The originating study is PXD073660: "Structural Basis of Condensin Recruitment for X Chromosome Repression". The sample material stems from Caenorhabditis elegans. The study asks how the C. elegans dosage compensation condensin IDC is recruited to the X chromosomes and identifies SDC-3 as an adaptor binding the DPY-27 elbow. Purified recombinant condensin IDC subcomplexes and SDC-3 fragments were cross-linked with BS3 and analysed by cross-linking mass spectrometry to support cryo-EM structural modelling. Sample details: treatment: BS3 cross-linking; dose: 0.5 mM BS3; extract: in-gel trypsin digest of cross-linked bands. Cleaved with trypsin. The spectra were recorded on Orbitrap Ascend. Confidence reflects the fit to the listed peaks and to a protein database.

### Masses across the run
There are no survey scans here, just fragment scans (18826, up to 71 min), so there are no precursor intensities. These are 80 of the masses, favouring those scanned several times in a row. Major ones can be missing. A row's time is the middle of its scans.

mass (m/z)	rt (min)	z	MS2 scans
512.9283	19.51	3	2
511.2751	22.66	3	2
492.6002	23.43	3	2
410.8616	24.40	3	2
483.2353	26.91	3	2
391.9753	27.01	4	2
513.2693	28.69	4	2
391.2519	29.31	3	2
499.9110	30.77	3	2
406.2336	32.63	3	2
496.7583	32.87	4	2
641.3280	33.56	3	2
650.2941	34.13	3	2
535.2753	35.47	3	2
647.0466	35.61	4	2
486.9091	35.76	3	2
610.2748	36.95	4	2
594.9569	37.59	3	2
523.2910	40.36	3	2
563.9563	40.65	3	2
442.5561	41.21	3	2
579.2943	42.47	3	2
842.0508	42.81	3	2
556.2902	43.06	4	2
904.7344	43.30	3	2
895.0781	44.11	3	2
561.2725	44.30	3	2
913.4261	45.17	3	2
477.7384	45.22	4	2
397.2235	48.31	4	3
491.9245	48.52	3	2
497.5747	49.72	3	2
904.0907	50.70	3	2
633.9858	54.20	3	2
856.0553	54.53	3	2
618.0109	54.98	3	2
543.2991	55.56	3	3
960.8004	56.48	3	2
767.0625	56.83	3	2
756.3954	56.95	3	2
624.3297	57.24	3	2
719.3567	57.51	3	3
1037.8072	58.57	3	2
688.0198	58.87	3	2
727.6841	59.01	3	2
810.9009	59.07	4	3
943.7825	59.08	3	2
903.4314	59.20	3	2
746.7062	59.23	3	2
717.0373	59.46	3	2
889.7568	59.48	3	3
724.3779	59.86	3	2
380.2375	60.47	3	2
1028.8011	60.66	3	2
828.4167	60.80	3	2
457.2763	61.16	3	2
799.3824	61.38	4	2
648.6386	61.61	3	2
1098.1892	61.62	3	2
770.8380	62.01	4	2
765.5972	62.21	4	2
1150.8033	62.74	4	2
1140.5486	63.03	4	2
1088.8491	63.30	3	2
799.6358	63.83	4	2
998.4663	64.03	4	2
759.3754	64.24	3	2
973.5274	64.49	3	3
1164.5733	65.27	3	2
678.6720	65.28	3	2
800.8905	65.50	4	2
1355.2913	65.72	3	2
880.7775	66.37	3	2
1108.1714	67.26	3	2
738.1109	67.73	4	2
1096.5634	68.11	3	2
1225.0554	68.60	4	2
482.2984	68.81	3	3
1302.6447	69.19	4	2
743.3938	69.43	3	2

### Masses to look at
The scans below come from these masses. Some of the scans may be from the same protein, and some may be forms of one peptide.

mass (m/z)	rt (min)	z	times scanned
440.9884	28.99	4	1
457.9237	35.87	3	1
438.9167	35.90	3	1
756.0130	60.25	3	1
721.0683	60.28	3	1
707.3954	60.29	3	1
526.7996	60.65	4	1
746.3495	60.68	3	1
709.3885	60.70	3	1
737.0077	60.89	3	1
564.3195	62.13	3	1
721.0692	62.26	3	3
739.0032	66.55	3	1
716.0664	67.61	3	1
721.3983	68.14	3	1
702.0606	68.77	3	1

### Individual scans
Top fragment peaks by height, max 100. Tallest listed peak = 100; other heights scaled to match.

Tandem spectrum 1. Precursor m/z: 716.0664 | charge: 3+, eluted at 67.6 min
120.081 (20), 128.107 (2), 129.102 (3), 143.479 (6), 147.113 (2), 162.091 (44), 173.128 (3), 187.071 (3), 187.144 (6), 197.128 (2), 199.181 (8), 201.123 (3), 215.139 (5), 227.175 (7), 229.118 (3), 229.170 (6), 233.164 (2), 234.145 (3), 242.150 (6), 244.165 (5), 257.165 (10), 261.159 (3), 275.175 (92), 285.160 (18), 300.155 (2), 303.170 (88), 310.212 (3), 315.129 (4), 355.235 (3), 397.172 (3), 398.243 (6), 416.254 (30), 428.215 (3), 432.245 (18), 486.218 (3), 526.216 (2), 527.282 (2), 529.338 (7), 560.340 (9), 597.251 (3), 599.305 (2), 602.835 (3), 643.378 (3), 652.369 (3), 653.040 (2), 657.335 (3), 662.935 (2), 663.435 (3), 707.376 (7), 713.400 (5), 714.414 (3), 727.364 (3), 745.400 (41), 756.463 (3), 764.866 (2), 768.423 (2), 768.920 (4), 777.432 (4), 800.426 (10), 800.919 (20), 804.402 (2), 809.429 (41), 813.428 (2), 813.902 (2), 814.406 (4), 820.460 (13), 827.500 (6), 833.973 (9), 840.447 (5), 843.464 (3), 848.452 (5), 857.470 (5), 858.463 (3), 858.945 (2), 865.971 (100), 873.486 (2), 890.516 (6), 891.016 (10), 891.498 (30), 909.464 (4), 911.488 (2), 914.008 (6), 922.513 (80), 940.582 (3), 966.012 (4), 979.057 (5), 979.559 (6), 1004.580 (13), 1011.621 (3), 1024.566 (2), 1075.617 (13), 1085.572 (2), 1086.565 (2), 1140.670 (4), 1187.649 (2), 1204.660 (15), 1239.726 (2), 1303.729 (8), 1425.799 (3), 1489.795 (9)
Assignment: [Acetyl]-FLILQGEVEAIALM[Oxidation]KPTSK
Estimated confidence: likely
Also possible: n/a
Annotated peaks: 120.08 F immonium | 129.10 y1-18 | 147.11 y1 | 162.09 a1 | 187.07 internal-GE | 199.18 internal-LI-28 | 201.12 internal-EV-28 | 227.18 internal-LI | 229.12 internal-EV | 234.15 y2 | 242.15 internal-LQ | 275.18 a2 | 285.16 b2-18 | 300.16 internal-VEA | 303.17 b2 | 315.13 internal-QGE | 355.24 internal-ILQ | 398.24 b3-18 | 416.25 b3 | 428.22 internal-LQGE | 432.25 y4 | 529.34 b4 | 560.34 y5 | 602.84 y11^2 | 643.38 y6-64 | 652.37 y12^2 | 653.04 y18^3 | 707.38 y6 | 713.40 y14-64^2 | 714.41 b6 | 745.40 y14^2 | 756.46 y7-64 | 777.43 y15-64^2 | 800.43 y15-18^2 | 800.92 y15-17^2 | 809.43 y15^2 | 820.46 y7 | 827.50 y8-64 | 833.97 y16-64^2 | 843.46 b7 | 865.97 y16^2 | 873.49 y8-18 | 890.52 y17-64^2 | 891.02 y17-64^2 13C | 891.50 y8 | 914.01 y17-17^2 | 922.51 y17^2 | 940.58 y9-64 | 979.06 y18^2 | 979.56 y18^2 13C | 1004.58 y9 | 1011.62 y10-64 | 1075.62 y10 | 1204.66 y11 | 1239.73 y12-64 | 1303.73 y12 | 1425.80 y14-64 | 1489.80 y14

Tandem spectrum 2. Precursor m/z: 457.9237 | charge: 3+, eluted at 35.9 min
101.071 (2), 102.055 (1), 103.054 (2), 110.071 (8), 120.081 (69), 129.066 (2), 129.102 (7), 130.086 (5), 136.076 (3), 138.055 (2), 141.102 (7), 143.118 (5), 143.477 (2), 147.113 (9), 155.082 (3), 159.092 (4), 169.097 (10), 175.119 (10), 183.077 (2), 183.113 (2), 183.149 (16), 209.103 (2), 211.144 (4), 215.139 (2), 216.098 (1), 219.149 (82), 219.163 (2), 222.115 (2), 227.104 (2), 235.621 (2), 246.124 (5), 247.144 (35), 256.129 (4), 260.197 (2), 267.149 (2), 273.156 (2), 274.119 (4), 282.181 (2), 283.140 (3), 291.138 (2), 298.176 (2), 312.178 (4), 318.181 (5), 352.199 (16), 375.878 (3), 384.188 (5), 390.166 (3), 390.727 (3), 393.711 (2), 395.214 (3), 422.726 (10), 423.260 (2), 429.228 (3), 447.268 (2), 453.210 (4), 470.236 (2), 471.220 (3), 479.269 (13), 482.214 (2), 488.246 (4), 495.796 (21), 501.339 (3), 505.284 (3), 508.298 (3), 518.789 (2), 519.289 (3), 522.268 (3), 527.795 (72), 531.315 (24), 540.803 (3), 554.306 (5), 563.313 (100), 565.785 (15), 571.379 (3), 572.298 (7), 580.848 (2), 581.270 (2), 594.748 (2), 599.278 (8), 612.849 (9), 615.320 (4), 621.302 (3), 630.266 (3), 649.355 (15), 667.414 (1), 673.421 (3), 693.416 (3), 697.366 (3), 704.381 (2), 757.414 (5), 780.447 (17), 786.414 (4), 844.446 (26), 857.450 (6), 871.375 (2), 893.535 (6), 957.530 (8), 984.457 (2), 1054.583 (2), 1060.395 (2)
Assignment: FVAPISK[Carbamidomethyl]LM[Oxidation]HR
Estimated confidence: likely
Also possible: n/a
Annotated peaks: 110.07 H immonium | 120.08 F immonium | 141.10 internal-AP-28 | 169.10 internal-AP | 175.12 y1 | 183.15 internal-PI-28 | 211.14 internal-PI | 219.15 a2 | 247.14 b2 | 273.16 internal-SK[Carbamidomethyl] | 282.18 internal-API | 298.18 internal-PIS | 312.18 y2 | 318.18 b3 | 352.20 y8^3 | 375.88 y9^3 | 390.73 y6-64^2 | 395.21 y3-64 | 422.73 y6^2 | 447.27 y7-64^2 | 479.27 y7^2 | 495.80 y8-64^2 | 508.30 y4-64 | 518.79 y8-18^2 | 519.29 y8-18^2 13C | 527.80 y8^2 | 531.32 y9-64^2 | 554.31 y9-18^2 | 563.31 y9^2 | 572.30 y4 | 580.85 y10-64^2 | 612.85 y10^2 | 693.42 y5-64 | 757.41 y5 | 780.45 y6-64 | 844.45 y6 | 893.54 y7-64 | 957.53 y7 | 1054.58 y8

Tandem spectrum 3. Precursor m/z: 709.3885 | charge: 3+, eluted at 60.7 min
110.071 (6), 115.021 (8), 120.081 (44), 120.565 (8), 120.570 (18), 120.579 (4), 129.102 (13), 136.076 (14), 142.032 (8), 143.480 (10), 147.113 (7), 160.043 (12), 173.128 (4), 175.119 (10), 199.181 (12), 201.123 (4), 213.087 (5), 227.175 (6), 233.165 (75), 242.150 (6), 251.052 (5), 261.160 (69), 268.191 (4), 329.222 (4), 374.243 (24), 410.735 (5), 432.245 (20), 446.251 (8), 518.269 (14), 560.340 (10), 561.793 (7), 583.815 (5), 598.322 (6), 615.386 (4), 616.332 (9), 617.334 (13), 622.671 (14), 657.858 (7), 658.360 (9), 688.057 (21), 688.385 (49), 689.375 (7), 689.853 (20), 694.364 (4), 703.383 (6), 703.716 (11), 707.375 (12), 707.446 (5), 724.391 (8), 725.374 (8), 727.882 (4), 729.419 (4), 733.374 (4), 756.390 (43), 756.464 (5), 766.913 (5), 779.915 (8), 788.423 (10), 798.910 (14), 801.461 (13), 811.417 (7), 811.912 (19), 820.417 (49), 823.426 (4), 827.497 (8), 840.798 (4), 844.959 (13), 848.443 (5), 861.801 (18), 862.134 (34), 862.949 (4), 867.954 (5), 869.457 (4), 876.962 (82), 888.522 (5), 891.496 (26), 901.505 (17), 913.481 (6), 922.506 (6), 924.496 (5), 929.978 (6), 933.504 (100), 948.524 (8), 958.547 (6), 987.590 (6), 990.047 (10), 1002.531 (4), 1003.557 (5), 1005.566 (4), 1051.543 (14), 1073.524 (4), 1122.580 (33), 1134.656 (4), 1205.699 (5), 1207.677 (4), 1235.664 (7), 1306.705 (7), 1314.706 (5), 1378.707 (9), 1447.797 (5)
Assignment: no peptide assigned

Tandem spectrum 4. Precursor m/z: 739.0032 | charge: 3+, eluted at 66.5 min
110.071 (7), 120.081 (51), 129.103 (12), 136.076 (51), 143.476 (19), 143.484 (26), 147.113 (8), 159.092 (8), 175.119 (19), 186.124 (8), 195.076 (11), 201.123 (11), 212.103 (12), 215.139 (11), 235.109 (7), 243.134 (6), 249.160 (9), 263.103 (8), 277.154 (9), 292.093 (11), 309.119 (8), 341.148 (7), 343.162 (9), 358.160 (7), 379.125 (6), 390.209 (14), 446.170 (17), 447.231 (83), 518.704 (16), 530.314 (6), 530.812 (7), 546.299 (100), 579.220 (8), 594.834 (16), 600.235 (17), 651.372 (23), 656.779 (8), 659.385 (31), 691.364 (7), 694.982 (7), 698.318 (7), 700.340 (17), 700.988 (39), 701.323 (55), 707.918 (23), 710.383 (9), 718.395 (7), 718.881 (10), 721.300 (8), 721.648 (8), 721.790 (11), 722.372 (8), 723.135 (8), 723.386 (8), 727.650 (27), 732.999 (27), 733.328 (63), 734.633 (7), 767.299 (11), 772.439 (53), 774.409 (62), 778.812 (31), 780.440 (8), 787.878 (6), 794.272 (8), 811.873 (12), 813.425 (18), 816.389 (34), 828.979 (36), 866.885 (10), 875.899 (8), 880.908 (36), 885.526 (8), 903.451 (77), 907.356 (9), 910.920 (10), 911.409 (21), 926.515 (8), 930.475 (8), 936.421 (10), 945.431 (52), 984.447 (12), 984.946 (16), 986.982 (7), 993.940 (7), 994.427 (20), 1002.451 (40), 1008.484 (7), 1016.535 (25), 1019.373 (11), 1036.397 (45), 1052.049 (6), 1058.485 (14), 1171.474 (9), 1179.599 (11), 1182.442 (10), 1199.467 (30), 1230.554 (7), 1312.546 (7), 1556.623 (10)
Assignment: no confident match

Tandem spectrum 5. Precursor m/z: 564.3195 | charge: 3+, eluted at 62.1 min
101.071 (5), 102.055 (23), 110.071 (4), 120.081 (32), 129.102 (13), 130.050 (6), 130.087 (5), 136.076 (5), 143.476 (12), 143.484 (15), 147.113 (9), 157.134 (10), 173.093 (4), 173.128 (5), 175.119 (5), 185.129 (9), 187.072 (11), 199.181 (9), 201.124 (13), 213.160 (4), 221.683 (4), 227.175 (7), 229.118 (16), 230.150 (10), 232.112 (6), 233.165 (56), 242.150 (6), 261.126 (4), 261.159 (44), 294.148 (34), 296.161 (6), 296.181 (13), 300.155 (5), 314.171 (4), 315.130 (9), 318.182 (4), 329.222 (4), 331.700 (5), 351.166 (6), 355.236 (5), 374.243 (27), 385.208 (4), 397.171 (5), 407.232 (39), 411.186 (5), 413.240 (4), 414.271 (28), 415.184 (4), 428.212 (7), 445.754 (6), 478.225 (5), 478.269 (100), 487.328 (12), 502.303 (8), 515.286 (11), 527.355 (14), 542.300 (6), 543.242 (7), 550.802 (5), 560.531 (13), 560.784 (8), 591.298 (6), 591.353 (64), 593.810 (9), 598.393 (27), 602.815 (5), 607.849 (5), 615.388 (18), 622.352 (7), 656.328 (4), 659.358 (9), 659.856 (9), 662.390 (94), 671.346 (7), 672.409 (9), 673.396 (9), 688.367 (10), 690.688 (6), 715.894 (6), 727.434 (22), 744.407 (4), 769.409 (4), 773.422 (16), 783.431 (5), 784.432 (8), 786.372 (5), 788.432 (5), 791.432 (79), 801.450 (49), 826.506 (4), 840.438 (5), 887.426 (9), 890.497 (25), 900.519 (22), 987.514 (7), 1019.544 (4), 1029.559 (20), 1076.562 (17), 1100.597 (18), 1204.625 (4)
Assignment: FLILQGEVEAIALM[Oxidation]K
Estimated confidence: near certain
Also possible: n/a
Annotated peaks: 101.07 Q immonium | 102.06 E immonium | 120.08 F immonium | 129.10 y1-18 | 130.09 y1-17 | 147.11 y1 | 157.13 internal-AI-28 | 185.13 internal-AI | 187.07 internal-GE | 199.18 internal-LI-28 | 201.12 internal-EV-28 | 227.18 internal-LI | 229.12 internal-EV | 230.15 y2-64 | 233.17 a2 | 242.15 internal-LQ | 261.13 internal-LM[Oxidation] | 261.16 b2 | 294.15 y2 | 296.16 internal-EAI-18 | 296.18 y5^2 | 300.16 internal-VEA | 314.17 internal-EAI | 315.13 internal-QGE | 331.70 y6^2 | 355.24 internal-ILQ | 374.24 b3 | 385.21 internal-EAIA | 407.23 y3 | 413.24 internal-VEAI | 414.27 y4-64 | 415.18 internal-GEVE | 428.21 internal-LQGE | 445.75 y8^2 | 478.27 y4 | 487.33 b4 | 527.36 y5-64 | 591.35 y5 | 593.81 y11-18^2 | 598.39 y6-64 | 602.82 y11^2 | 615.39 b5 | 659.36 y12^2 | 659.86 y12^2 13C | 662.39 y6 | 672.41 b6 | 715.89 y13^2 | 727.43 y7-64 | 773.42 y7-18 | 791.43 y7 | 801.45 b7 | 826.51 y8-64 | 890.50 y8 | 900.52 b8 | 1019.54 y9 | 1029.56 b9 | 1076.56 y10 | 1100.60 b10 | 1204.63 y11

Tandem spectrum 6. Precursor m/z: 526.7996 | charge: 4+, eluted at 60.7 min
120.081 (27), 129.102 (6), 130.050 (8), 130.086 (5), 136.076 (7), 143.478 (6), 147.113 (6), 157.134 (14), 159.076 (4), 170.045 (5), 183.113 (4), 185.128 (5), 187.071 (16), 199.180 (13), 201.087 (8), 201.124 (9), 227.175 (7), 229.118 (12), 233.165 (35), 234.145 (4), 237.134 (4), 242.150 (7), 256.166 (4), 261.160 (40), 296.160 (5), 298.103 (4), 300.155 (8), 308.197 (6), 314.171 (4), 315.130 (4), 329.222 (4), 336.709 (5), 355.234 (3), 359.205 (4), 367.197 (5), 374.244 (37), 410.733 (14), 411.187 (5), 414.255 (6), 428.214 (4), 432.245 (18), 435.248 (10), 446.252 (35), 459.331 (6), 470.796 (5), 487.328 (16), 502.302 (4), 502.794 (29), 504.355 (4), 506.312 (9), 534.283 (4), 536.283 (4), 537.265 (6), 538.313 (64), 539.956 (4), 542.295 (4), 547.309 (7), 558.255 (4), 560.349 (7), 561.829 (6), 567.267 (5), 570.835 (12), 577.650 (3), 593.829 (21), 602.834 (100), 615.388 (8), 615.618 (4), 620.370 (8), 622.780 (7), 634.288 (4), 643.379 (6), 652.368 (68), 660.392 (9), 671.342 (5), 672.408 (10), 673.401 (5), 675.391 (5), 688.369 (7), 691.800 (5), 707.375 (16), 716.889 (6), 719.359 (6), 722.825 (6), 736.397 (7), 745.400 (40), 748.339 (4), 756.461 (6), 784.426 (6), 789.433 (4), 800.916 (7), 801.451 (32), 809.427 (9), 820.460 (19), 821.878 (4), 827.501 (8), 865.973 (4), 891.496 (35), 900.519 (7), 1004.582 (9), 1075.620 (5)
Relative to scan 5, this peptide measures about 413.23 Da heavier. Recurring here: that scan's b2, b3, b4, b5, b6, b7, b8 and y1. Shifted by that mass, divided by the ion's charge: scan 5's y2 to 707.38 (y6 here), y3 to 820.46 (y7 here), y4 to 891.50 (y8 here), y5 to 1004.58 (y9 here), y5^2 to 502.79 (y9^2 here).
Assignment: FLILQGEVEAIALM[Oxidation]KPTSK
Estimated confidence: near certain
Also possible: n/a
Annotated peaks: 120.08 F immonium | 129.10 y1-18 | 130.09 y1-17 | 147.11 y1 | 157.13 internal-AI-28 | 159.08 internal-GE-28 | 185.13 internal-AI | 187.07 internal-GE | 199.18 internal-LI-28 | 201.09 internal-EA | 201.12 internal-EV-28 | 227.18 internal-LI | 229.12 internal-EV | 233.17 a2 | 234.15 y2 | 242.15 internal-LQ | 256.17 internal-AIA | 261.16 b2 | 296.16 internal-EAI-18 | 300.16 internal-VEA | 314.17 internal-EAI | 315.13 internal-QGE | 355.23 internal-ILQ | 374.24 b3 | 410.73 y7^2 | 414.26 y8-64^2 | 428.21 internal-LQGE | 432.25 y4 | 435.25 y12^3 | 446.25 y8^2 | 459.33 a4 | 470.80 y9-64^2 | 487.33 b4 | 502.79 y9^2 | 506.31 y10-64^2 | 538.31 y10^2 | 539.96 y15^3 | 570.84 y11-64^2 | 577.65 y16^3 | 593.83 y11-18^2 | 602.83 y11^2 | 615.39 b5 | 620.37 y12-64^2 | 643.38 y6-64 | 652.37 y12^2 | 672.41 b6 | 707.38 y6 | 716.89 y13^2 | 736.40 y14-18^2 | 745.40 y14^2 | 756.46 y7-64 | 784.43 b7-17 | 800.92 y15-17^2 | 801.45 b7 | 809.43 y15^2 | 820.46 y7 | 827.50 y8-64 | 865.97 y16^2 | 891.50 y8 | 900.52 b8 | 1004.58 y9 | 1075.62 y10

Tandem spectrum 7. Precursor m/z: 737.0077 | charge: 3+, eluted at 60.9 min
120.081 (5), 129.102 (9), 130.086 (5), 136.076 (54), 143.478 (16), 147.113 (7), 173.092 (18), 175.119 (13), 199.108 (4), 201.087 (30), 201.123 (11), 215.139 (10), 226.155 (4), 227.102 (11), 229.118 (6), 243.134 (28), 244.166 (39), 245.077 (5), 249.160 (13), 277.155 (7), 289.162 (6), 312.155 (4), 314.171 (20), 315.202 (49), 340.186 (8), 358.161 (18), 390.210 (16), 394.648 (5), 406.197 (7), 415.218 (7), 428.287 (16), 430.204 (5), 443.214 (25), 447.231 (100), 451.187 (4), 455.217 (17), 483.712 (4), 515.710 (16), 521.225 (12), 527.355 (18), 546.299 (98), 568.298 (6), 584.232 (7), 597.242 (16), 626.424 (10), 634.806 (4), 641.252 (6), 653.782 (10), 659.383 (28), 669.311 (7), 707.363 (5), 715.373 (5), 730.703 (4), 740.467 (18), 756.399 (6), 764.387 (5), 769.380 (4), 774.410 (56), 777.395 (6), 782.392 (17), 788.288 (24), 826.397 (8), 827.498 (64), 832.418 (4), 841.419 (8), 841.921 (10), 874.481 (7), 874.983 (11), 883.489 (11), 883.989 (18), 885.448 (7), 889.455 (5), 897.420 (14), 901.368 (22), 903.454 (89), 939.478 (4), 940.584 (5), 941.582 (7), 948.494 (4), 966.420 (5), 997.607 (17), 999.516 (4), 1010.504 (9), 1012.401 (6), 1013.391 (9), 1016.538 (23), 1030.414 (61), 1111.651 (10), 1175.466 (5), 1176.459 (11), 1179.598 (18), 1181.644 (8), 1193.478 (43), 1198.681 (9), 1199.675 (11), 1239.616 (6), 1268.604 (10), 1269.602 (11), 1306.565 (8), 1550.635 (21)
Assignment: NPNEEGM[Oxidation]LEYIEDIVGTNR
Estimated confidence: likely
Also possible: PNNEEGM[Oxidation]LEYIEDIVGTNR (long shot)
The order of two neighbouring residues is in doubt.
Annotated peaks, taking the likeliest candidate: 136.08 Y immonium | 175.12 y1 | 201.12 internal-DI-28 | 215.14 internal-LE-28 | 229.12 internal-DI | 243.13 internal-LE | 245.08 internal-ED | 249.16 internal-YI-28 | 277.16 internal-YI | 289.16 y2 | 358.16 internal-IED | 390.21 y3 | 406.20 internal-LEY | 430.20 y4-17 | 447.23 y4 | 521.23 internal-YIED | 546.30 y5 | 584.23 b5 | 641.25 b6 | 659.38 y6 | 756.40 y7-18 | 774.41 y7 | 788.29 b7 | 885.45 y8-18 | 901.37 b8 | 903.45 y8 | 966.42 b9-64 | 999.52 y9-17 | 1012.40 b9-18 | 1013.39 b9-17 | 1016.54 y9 | 1030.41 b9 | 1175.47 b10-18 | 1176.46 b10-17 | 1179.60 y10 | 1193.48 b10 | 1306.57 b11 | 1550.64 b13

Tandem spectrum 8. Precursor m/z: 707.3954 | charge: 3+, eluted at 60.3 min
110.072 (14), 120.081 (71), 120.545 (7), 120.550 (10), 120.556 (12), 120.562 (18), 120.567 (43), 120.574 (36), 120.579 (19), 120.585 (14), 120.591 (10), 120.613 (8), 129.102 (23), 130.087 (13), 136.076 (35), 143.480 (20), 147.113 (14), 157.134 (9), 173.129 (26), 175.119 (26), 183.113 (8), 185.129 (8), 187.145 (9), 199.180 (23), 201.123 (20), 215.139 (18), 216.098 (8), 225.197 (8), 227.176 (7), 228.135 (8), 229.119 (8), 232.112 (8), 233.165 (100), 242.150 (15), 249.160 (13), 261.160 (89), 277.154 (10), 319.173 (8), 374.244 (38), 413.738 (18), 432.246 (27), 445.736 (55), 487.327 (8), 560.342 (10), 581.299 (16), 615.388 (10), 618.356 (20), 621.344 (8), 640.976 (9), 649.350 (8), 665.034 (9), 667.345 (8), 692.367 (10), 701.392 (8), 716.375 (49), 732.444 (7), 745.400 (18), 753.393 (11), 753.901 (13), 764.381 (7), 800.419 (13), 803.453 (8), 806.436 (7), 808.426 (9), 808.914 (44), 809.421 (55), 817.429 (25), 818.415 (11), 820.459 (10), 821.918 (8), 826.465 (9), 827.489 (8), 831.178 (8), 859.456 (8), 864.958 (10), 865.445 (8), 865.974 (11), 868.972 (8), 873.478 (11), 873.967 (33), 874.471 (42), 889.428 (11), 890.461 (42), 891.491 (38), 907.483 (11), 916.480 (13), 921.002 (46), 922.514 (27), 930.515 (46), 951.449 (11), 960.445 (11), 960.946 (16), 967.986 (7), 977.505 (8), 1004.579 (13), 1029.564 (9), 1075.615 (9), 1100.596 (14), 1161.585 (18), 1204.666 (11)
Compared with scan 6, the neutral mass is about 16.00 Da heavier. The peaks in common include scan 6's b2, b3, b4, b5, y1 and y4. Shifted by that mass, divided by the ion's charge: that scan's y8 to 907.48, y14^2 to 753.39, y15^2 to 817.43, y16^2 to 873.97.
Assignment: FLILQGEVEAIALM[Dioxidation]KPTSK
Estimated confidence: very likely
Also possible: n/a
Annotated peaks: 120.08 F immonium | 129.10 y1-18 | 130.09 y1-17 | 147.11 y1 | 157.13 internal-AI-28 | 185.13 internal-AI | 199.18 internal-LI-28 | 201.12 internal-EV-28 | 227.18 internal-LI | 229.12 internal-EV | 233.17 a2 | 242.15 internal-LQ | 261.16 b2 | 374.24 b3 | 432.25 y4 | 445.74 y8-17^2 | 487.33 b4 | 560.34 y5 | 615.39 b5 | 701.39 p-18^3 | 716.38 y13-17^2 | 753.39 y14^2 | 753.90 y14^2 13C | 808.43 y15-18^2 | 808.91 y15-17^2 | 809.42 y15-17^2 13C | 817.43 y15^2 | 864.96 y16-18^2 | 865.45 y16-17^2 | 873.97 y16^2 | 874.47 y16^2 13C | 890.46 y8-17 | 907.48 y8 | 930.52 y17^2 | 1029.56 b9 | 1100.60 b10

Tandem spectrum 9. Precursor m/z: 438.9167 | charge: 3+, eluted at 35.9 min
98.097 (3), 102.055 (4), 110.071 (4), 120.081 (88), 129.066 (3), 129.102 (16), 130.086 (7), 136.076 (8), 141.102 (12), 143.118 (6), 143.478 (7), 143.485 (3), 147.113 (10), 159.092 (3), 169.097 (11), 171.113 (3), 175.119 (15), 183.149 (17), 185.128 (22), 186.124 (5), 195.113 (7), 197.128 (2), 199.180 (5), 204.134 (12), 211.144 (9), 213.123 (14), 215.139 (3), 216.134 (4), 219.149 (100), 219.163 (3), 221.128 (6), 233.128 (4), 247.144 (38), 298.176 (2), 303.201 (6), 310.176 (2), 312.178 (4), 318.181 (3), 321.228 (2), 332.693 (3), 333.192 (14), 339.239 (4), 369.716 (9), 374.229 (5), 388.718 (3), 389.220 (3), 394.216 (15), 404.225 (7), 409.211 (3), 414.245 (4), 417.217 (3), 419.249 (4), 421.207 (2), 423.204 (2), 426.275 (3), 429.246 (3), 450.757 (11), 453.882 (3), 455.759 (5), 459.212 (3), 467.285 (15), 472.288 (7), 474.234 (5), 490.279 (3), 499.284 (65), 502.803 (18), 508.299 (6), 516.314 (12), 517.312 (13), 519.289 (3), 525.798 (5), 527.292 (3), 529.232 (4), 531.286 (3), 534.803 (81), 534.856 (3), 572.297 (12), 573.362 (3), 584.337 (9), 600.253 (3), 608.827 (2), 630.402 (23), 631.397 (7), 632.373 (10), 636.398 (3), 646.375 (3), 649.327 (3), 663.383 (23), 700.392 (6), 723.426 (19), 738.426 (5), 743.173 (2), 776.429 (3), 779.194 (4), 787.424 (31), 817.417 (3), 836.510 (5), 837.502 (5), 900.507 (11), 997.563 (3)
Assignment: FVAPISKLM[Oxidation]HR
Estimated confidence: near certain
Also possible: n/a
Annotated peaks: 110.07 H immonium | 120.08 F immonium | 141.10 internal-AP-28 | 143.12 internal-VA-28 | 169.10 internal-AP | 171.11 internal-VA | 175.12 y1 | 183.15 internal-PI-28 | 211.14 internal-PI | 216.13 internal-SK | 219.15 a2 | 247.14 b2 | 298.18 internal-PIS | 312.18 y2 | 318.18 b3 | 333.19 y8^3 | 389.22 internal-KLM[Oxidation] | 394.22 y6^2 | 450.76 y7^2 | 459.21 y3 | 467.29 y8-64^2 | 490.28 y8-18^2 | 499.28 y8^2 | 502.80 y9-64^2 | 508.30 y4-64 | 525.80 y9-18^2 | 534.80 y9^2 | 572.30 y4 | 584.34 y10^2 | 636.40 y5-64 | 700.39 y5 | 723.43 y6-64 | 787.42 y6 | 836.51 y7-64 | 900.51 y7 | 997.56 y8

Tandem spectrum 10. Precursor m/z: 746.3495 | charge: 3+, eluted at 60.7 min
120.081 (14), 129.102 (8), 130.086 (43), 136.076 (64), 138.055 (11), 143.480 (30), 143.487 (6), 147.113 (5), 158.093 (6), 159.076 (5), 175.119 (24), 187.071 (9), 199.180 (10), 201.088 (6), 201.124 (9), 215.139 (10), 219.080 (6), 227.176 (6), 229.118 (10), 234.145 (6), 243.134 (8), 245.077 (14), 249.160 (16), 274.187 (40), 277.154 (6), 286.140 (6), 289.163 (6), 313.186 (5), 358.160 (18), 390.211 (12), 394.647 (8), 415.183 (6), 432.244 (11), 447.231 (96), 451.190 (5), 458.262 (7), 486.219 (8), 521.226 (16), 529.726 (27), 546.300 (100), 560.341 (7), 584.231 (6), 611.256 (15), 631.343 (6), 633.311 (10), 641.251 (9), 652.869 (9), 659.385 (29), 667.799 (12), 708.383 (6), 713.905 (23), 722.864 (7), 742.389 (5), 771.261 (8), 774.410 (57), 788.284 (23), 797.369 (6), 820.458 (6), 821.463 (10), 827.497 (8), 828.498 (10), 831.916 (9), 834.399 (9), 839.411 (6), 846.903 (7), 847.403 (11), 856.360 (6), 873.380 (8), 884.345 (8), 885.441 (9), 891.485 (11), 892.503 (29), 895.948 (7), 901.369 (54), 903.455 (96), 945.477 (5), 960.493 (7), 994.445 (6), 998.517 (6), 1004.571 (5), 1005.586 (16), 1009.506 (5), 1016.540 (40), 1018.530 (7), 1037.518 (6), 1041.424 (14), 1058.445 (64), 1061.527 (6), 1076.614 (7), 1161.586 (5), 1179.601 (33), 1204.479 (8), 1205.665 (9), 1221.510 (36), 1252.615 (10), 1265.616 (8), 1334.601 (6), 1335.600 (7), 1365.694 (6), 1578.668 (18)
Assignment: [Dimethyl]-NPNEEGM[Oxidation]LEYIEDIVGTNR
Estimated confidence: very likely
Also possible: n/a
Annotated peaks: 136.08 Y immonium | 158.09 y1-17 | 159.08 internal-GT | 175.12 y1 | 187.07 internal-EG | 201.12 internal-DI-28 | 215.14 internal-LE-28 | 229.12 internal-DI | 243.13 internal-LE | 245.08 internal-ED | 249.16 internal-YI-28 | 277.15 internal-YI | 289.16 y2 | 358.16 internal-IED | 390.21 y3 | 447.23 y4 | 521.23 internal-YIED | 546.30 y5 | 659.39 y6 | 774.41 y7 | 885.44 y8-18 | 903.46 y8 | 994.45 b9-64 | 998.52 y9-18 | 1016.54 y9 | 1041.42 b9-17 | 1058.45 b9 | 1161.59 y10-18 | 1179.60 y10 | 1204.48 b10-17 | 1221.51 b10 | 1334.60 b11 | 1335.60 b11 13C | 1578.67 b13

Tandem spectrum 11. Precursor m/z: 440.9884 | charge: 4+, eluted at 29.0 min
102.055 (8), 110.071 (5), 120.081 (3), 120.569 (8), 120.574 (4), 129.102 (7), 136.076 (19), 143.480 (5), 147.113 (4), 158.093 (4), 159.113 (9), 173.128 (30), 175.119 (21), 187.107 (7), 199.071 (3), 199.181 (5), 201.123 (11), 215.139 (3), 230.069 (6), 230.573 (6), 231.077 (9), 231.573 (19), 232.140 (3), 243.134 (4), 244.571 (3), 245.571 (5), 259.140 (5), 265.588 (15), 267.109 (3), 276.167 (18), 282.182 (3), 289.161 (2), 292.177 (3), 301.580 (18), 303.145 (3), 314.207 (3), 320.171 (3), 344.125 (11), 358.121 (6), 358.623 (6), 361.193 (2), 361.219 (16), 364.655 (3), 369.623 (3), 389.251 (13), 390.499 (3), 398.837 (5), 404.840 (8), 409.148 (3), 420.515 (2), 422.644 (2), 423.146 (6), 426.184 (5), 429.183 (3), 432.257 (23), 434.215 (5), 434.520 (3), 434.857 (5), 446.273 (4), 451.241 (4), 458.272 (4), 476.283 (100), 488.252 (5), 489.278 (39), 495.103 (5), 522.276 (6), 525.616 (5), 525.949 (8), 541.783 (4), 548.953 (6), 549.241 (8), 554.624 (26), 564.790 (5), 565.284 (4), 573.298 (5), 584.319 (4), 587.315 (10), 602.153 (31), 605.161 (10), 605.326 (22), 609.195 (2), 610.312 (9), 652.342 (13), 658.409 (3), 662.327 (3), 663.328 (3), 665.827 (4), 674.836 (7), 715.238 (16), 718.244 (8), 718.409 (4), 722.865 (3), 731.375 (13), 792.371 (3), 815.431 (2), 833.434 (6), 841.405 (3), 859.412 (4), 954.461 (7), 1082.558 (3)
Assignment: VSLLEHKSSQYGASVR
Estimated confidence: near certain
Also possible: n/a
Annotated peaks: 102.06 E immonium | 110.07 H immonium | 136.08 Y immonium | 158.09 y1-17 | 159.11 a2 | 175.12 y1 | 187.11 b2 | 282.18 b3-18 | 314.21 internal-SLL | 361.22 y3 | 432.26 y4 | 434.22 y8^2 | 489.28 y5 | 525.62 y14^3 | 525.95 y14^3 13C | 541.78 y10^2 | 554.62 y15^3 | 610.31 y11^2 | 652.34 y6 | 665.83 y12-18^2 | 674.84 y12^2 | 722.87 y13-17^2 | 731.38 y13^2 | 954.46 y9 | 1082.56 y10

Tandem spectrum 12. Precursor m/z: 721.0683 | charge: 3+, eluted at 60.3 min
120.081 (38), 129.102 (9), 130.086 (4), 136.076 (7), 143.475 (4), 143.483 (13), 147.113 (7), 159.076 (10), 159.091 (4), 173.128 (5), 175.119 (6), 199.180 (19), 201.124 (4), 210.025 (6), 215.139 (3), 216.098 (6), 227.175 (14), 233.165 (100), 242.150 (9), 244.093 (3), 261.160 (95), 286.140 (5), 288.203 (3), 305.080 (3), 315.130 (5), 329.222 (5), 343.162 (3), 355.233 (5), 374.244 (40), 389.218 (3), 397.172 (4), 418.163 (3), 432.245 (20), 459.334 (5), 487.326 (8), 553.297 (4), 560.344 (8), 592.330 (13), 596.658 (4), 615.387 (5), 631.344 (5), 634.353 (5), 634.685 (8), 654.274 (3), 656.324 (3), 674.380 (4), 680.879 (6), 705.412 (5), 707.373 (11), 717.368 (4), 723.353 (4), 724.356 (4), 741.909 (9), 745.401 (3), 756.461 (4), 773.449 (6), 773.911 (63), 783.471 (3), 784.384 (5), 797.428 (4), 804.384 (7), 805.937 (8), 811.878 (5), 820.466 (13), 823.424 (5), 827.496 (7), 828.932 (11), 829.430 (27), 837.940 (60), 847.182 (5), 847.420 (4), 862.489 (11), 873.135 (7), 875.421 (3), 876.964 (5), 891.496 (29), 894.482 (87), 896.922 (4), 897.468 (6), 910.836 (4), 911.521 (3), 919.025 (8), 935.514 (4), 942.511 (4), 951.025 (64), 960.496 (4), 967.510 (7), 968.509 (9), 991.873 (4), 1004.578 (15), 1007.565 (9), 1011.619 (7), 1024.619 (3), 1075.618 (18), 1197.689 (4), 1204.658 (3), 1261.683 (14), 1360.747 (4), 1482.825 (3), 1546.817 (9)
Against scan 6, this peptide measures about 57.01 Da heavier. Recurring here: that scan's b5, y1, y4, y6, y7, y8, y9 and y10. Shifted by that mass, divided by the ion's charge: that scan's y11^2 to 631.34, y12^2 to 680.88, y13^2 to 745.40, y14^2 to 773.91, y15^2 to 837.94.
Assignment: FLILQGEVE[Carbamidomethyl]AIALM[Oxidation]KPTSK
Estimated confidence: very likely
Also possible: n/a
Annotated peaks: 120.08 F immonium | 129.10 y1-18 | 130.09 y1-17 | 147.11 y1 | 199.18 internal-LI-28 | 227.18 internal-LI | 233.17 a2 | 242.15 internal-LQ | 261.16 b2 | 286.14 internal-VE[Carbamidomethyl] | 315.13 internal-QGE | 355.23 internal-ILQ | 374.24 b3 | 432.25 y4 | 459.33 a4 | 487.33 b4 | 560.34 y5 | 596.66 y16^3 | 615.39 b5 | 631.34 y11^2 | 634.35 y17^3 | 634.69 y17^3 13C | 680.88 y12^2 | 707.37 y6 | 741.91 y14-64^2 | 745.40 y13^2 | 756.46 y7-64 | 773.91 y14^2 | 805.94 y15-64^2 | 820.47 y7 | 827.50 y8-64 | 828.93 y15-18^2 | 829.43 y15-17^2 | 837.94 y15^2 | 891.50 y8 | 894.48 y16^2 | 919.03 y17-64^2 | 942.51 y17-17^2 | 951.03 y17^2 | 1004.58 y9 | 1007.57 y18^2 | 1011.62 y10-64 | 1075.62 y10 | 1197.69 y11-64 | 1261.68 y11 | 1360.75 y12 | 1482.83 y14-64 | 1546.82 y14

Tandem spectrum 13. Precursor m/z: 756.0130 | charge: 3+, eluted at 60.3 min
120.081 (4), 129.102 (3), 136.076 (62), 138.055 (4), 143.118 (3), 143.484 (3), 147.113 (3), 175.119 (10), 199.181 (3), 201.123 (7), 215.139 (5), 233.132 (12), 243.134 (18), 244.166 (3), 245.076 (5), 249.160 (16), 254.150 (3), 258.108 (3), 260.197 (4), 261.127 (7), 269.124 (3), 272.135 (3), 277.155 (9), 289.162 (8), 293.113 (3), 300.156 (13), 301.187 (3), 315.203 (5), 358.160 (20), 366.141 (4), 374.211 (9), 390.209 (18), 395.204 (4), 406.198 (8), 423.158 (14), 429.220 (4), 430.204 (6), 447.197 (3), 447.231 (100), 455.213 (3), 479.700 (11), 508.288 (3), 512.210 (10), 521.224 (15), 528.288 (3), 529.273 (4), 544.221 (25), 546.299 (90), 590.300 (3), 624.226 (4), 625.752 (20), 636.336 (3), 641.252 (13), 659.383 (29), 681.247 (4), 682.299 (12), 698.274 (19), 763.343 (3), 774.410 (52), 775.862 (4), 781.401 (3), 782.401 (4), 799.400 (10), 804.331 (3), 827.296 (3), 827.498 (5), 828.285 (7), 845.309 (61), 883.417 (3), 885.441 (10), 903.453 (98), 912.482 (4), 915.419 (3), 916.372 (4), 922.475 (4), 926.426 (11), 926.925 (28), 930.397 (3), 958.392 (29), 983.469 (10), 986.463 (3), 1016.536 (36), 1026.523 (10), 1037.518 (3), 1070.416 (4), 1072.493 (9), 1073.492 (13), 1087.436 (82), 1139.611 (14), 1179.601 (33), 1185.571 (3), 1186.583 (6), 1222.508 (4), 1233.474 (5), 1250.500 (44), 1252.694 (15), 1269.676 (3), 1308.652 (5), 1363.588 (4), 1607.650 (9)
Assignment: unassigned

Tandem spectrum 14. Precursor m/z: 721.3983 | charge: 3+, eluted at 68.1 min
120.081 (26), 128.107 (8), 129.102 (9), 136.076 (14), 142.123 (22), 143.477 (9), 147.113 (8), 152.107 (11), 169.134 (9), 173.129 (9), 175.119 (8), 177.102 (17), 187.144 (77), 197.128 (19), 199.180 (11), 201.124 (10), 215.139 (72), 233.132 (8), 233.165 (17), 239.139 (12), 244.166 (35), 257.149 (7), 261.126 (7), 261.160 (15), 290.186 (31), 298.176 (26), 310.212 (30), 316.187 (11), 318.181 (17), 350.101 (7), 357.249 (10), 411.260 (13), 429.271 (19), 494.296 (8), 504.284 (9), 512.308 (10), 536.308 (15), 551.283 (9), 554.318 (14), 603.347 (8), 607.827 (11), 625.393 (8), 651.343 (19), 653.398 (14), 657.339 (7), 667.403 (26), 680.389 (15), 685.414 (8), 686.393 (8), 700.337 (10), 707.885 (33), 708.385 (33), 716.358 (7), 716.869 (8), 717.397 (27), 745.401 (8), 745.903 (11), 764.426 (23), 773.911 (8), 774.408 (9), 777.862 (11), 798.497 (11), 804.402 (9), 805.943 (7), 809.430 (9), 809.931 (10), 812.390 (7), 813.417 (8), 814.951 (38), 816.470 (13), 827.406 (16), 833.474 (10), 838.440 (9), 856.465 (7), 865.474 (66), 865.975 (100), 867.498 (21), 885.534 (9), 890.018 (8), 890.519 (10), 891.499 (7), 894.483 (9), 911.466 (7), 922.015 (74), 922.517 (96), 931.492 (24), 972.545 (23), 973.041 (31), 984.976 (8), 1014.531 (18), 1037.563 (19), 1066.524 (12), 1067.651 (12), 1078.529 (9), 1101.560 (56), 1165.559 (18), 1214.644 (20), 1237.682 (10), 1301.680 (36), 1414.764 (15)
Assignment: no peptide assigned

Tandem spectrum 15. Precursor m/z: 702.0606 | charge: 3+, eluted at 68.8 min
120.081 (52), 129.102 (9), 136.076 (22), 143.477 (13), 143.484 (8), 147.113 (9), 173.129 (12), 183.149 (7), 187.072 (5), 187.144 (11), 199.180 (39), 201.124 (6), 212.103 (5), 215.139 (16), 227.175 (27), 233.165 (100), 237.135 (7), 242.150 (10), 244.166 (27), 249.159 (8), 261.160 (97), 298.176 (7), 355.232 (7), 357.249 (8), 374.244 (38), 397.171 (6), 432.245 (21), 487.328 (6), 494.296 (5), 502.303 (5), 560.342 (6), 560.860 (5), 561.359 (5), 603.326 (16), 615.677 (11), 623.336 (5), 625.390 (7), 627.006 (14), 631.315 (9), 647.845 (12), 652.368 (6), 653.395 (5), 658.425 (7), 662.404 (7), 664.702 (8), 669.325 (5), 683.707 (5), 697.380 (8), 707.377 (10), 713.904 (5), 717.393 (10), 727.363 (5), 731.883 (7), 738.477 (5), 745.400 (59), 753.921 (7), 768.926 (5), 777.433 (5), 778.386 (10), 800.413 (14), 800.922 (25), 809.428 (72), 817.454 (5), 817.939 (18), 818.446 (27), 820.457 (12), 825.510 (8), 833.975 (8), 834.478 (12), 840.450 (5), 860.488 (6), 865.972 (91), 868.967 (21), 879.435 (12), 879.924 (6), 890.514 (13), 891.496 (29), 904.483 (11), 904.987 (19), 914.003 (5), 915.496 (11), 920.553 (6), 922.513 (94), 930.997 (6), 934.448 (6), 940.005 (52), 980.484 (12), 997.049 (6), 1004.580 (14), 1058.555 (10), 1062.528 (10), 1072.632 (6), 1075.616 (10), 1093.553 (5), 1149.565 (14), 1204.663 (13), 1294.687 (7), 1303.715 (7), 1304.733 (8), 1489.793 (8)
Same neutral mass as scan 6, at another charge, but 8 min later. Recurring here: scan 6's y7, y8, y9, y10, y12^2, y14^2, y15^2 and y16^2.
Assignment: FLILQGEVEAIALM[Oxidation]KPTSK
Estimated confidence: near certain
Also possible: n/a
Annotated peaks: 120.08 F immonium | 129.10 y1-18 | 147.11 y1 | 187.07 internal-GE | 199.18 internal-LI-28 | 227.18 internal-LI | 233.17 a2 | 242.15 internal-LQ | 261.16 b2 | 355.23 internal-ILQ | 374.24 b3 | 432.25 y4 | 487.33 b4 | 560.34 y5 | 652.37 y12^2 | 707.38 y6 | 745.40 y14^2 | 777.43 y15-64^2 | 800.92 y15-17^2 | 809.43 y15^2 | 820.46 y7 | 833.98 y16-64^2 | 834.48 y16-64^2 13C | 865.97 y16^2 | 890.51 y17-64^2 | 891.50 y8 | 914.00 y17-17^2 | 922.51 y17^2 | 1004.58 y9 | 1075.62 y10 | 1204.66 y11 | 1489.79 y14

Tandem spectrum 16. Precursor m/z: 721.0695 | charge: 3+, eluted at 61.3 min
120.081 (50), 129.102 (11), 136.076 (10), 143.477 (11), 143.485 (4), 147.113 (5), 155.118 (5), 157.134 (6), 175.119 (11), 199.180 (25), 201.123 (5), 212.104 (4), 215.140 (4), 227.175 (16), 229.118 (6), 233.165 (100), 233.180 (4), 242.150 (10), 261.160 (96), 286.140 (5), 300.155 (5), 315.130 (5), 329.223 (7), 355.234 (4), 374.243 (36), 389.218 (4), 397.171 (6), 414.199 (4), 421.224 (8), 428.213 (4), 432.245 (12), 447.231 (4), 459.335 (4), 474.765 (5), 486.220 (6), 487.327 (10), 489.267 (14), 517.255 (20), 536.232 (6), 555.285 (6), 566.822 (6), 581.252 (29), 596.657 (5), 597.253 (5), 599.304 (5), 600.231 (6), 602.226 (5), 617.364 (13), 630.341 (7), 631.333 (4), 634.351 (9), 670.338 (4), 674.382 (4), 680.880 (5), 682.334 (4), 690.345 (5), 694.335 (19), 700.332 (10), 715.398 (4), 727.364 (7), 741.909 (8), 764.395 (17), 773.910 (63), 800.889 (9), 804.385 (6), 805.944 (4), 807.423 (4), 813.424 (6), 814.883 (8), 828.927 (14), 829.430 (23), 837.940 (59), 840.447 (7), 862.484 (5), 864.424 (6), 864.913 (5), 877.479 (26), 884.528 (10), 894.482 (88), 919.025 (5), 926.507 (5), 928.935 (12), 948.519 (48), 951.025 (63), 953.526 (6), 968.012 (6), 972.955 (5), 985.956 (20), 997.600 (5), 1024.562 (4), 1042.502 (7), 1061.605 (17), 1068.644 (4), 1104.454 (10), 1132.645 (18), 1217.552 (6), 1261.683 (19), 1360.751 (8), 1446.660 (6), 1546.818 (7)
The same precursor as scan 12. A modification may sit on another residue here, which would move the fragments between the two sites. Recurring here: scan 12's y12^2, y14, y14^2, y15^2, y16^2, y16^3, y17^2 and y17^3.
Assignment: FLILQGEVEAIALM[Oxidation]K[Carbamidomethyl]PTSK
Estimated confidence: likely
Also possible: n/a
Annotated peaks: 120.08 F immonium | 129.10 y1-18 | 147.11 y1 | 199.18 internal-LI-28 | 201.12 internal-EV-28 | 227.18 internal-LI | 229.12 internal-EV | 233.17 a2 | 242.15 internal-LQ | 261.16 b2 | 286.14 internal-GEV | 300.16 internal-VEA | 315.13 internal-QGE | 355.23 internal-ILQ | 374.24 b3 | 414.20 internal-QGEV | 428.21 internal-LQGE | 432.25 y4 | 459.34 a4 | 474.77 y8^2 | 487.33 b4 | 566.82 y10^2 | 596.66 y16^3 | 617.36 y5 | 634.35 y17^3 | 680.88 y12^2 | 715.40 p-17^3 | 741.91 y14-64^2 | 764.40 y6 | 773.91 y14^2 | 805.94 y15-64^2 | 828.93 y15-18^2 | 829.43 y15-17^2 | 837.94 y15^2 | 862.48 y16-64^2 | 877.48 y7 | 894.48 y16^2 | 919.03 y17-64^2 | 948.52 y8 | 951.03 y17^2 | 997.60 y9-64 | 1061.61 y9 | 1068.64 y10-64 | 1132.65 y10 | 1261.68 y11 | 1360.75 y12 | 1546.82 y14

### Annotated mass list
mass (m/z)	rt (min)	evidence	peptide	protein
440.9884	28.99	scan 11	VSLLEHKSSQYGASVR	dpy-27
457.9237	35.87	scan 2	FVAPISK[Carbamidomethyl]LM[Oxidation]HR (uncertain)	dpy-27, if the peptide is right
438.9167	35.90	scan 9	FVAPISKLM[Oxidation]HR	dpy-27
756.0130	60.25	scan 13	no label	-
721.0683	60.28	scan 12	FLILQGEVE[Carbamidomethyl]AIALM[Oxidation]KPTSK	dpy-27
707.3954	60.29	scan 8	FLILQGEVEAIALM[Dioxidation]KPTSK	dpy-27
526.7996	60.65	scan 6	FLILQGEVEAIALM[Oxidation]KPTSK	dpy-27
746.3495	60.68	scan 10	[Dimethyl]-NPNEEGM[Oxidation]LEYIEDIVGTNR	dpy-27
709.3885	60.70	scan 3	no label	-
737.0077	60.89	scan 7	NPNEEGM[Oxidation]LEYIEDIVGTNR (uncertain)	dpy-27, if the peptide is right
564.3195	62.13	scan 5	FLILQGEVEAIALM[Oxidation]K	dpy-27
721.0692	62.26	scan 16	FLILQGEVEAIALM[Oxidation]K[Carbamidomethyl]PTSK (uncertain)	dpy-27, if the peptide is right
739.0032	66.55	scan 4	no label	-
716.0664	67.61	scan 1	[Acetyl]-FLILQGEVEAIALM[Oxidation]KPTSK (uncertain)	dpy-27, if the peptide is right
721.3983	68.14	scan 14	no label	-
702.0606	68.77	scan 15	FLILQGEVEAIALM[Oxidation]KPTSK	dpy-27

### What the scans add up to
- Scans 5, 6, 8, 9, 10, 11, 12 and 15: 5 peptides of Chromosome condensation protein dpy-27 (dpy-27, P48996). These scans cover residues 234-298 of its 1469 residues. Scans 1, 2, 7 and 16 may belong here too.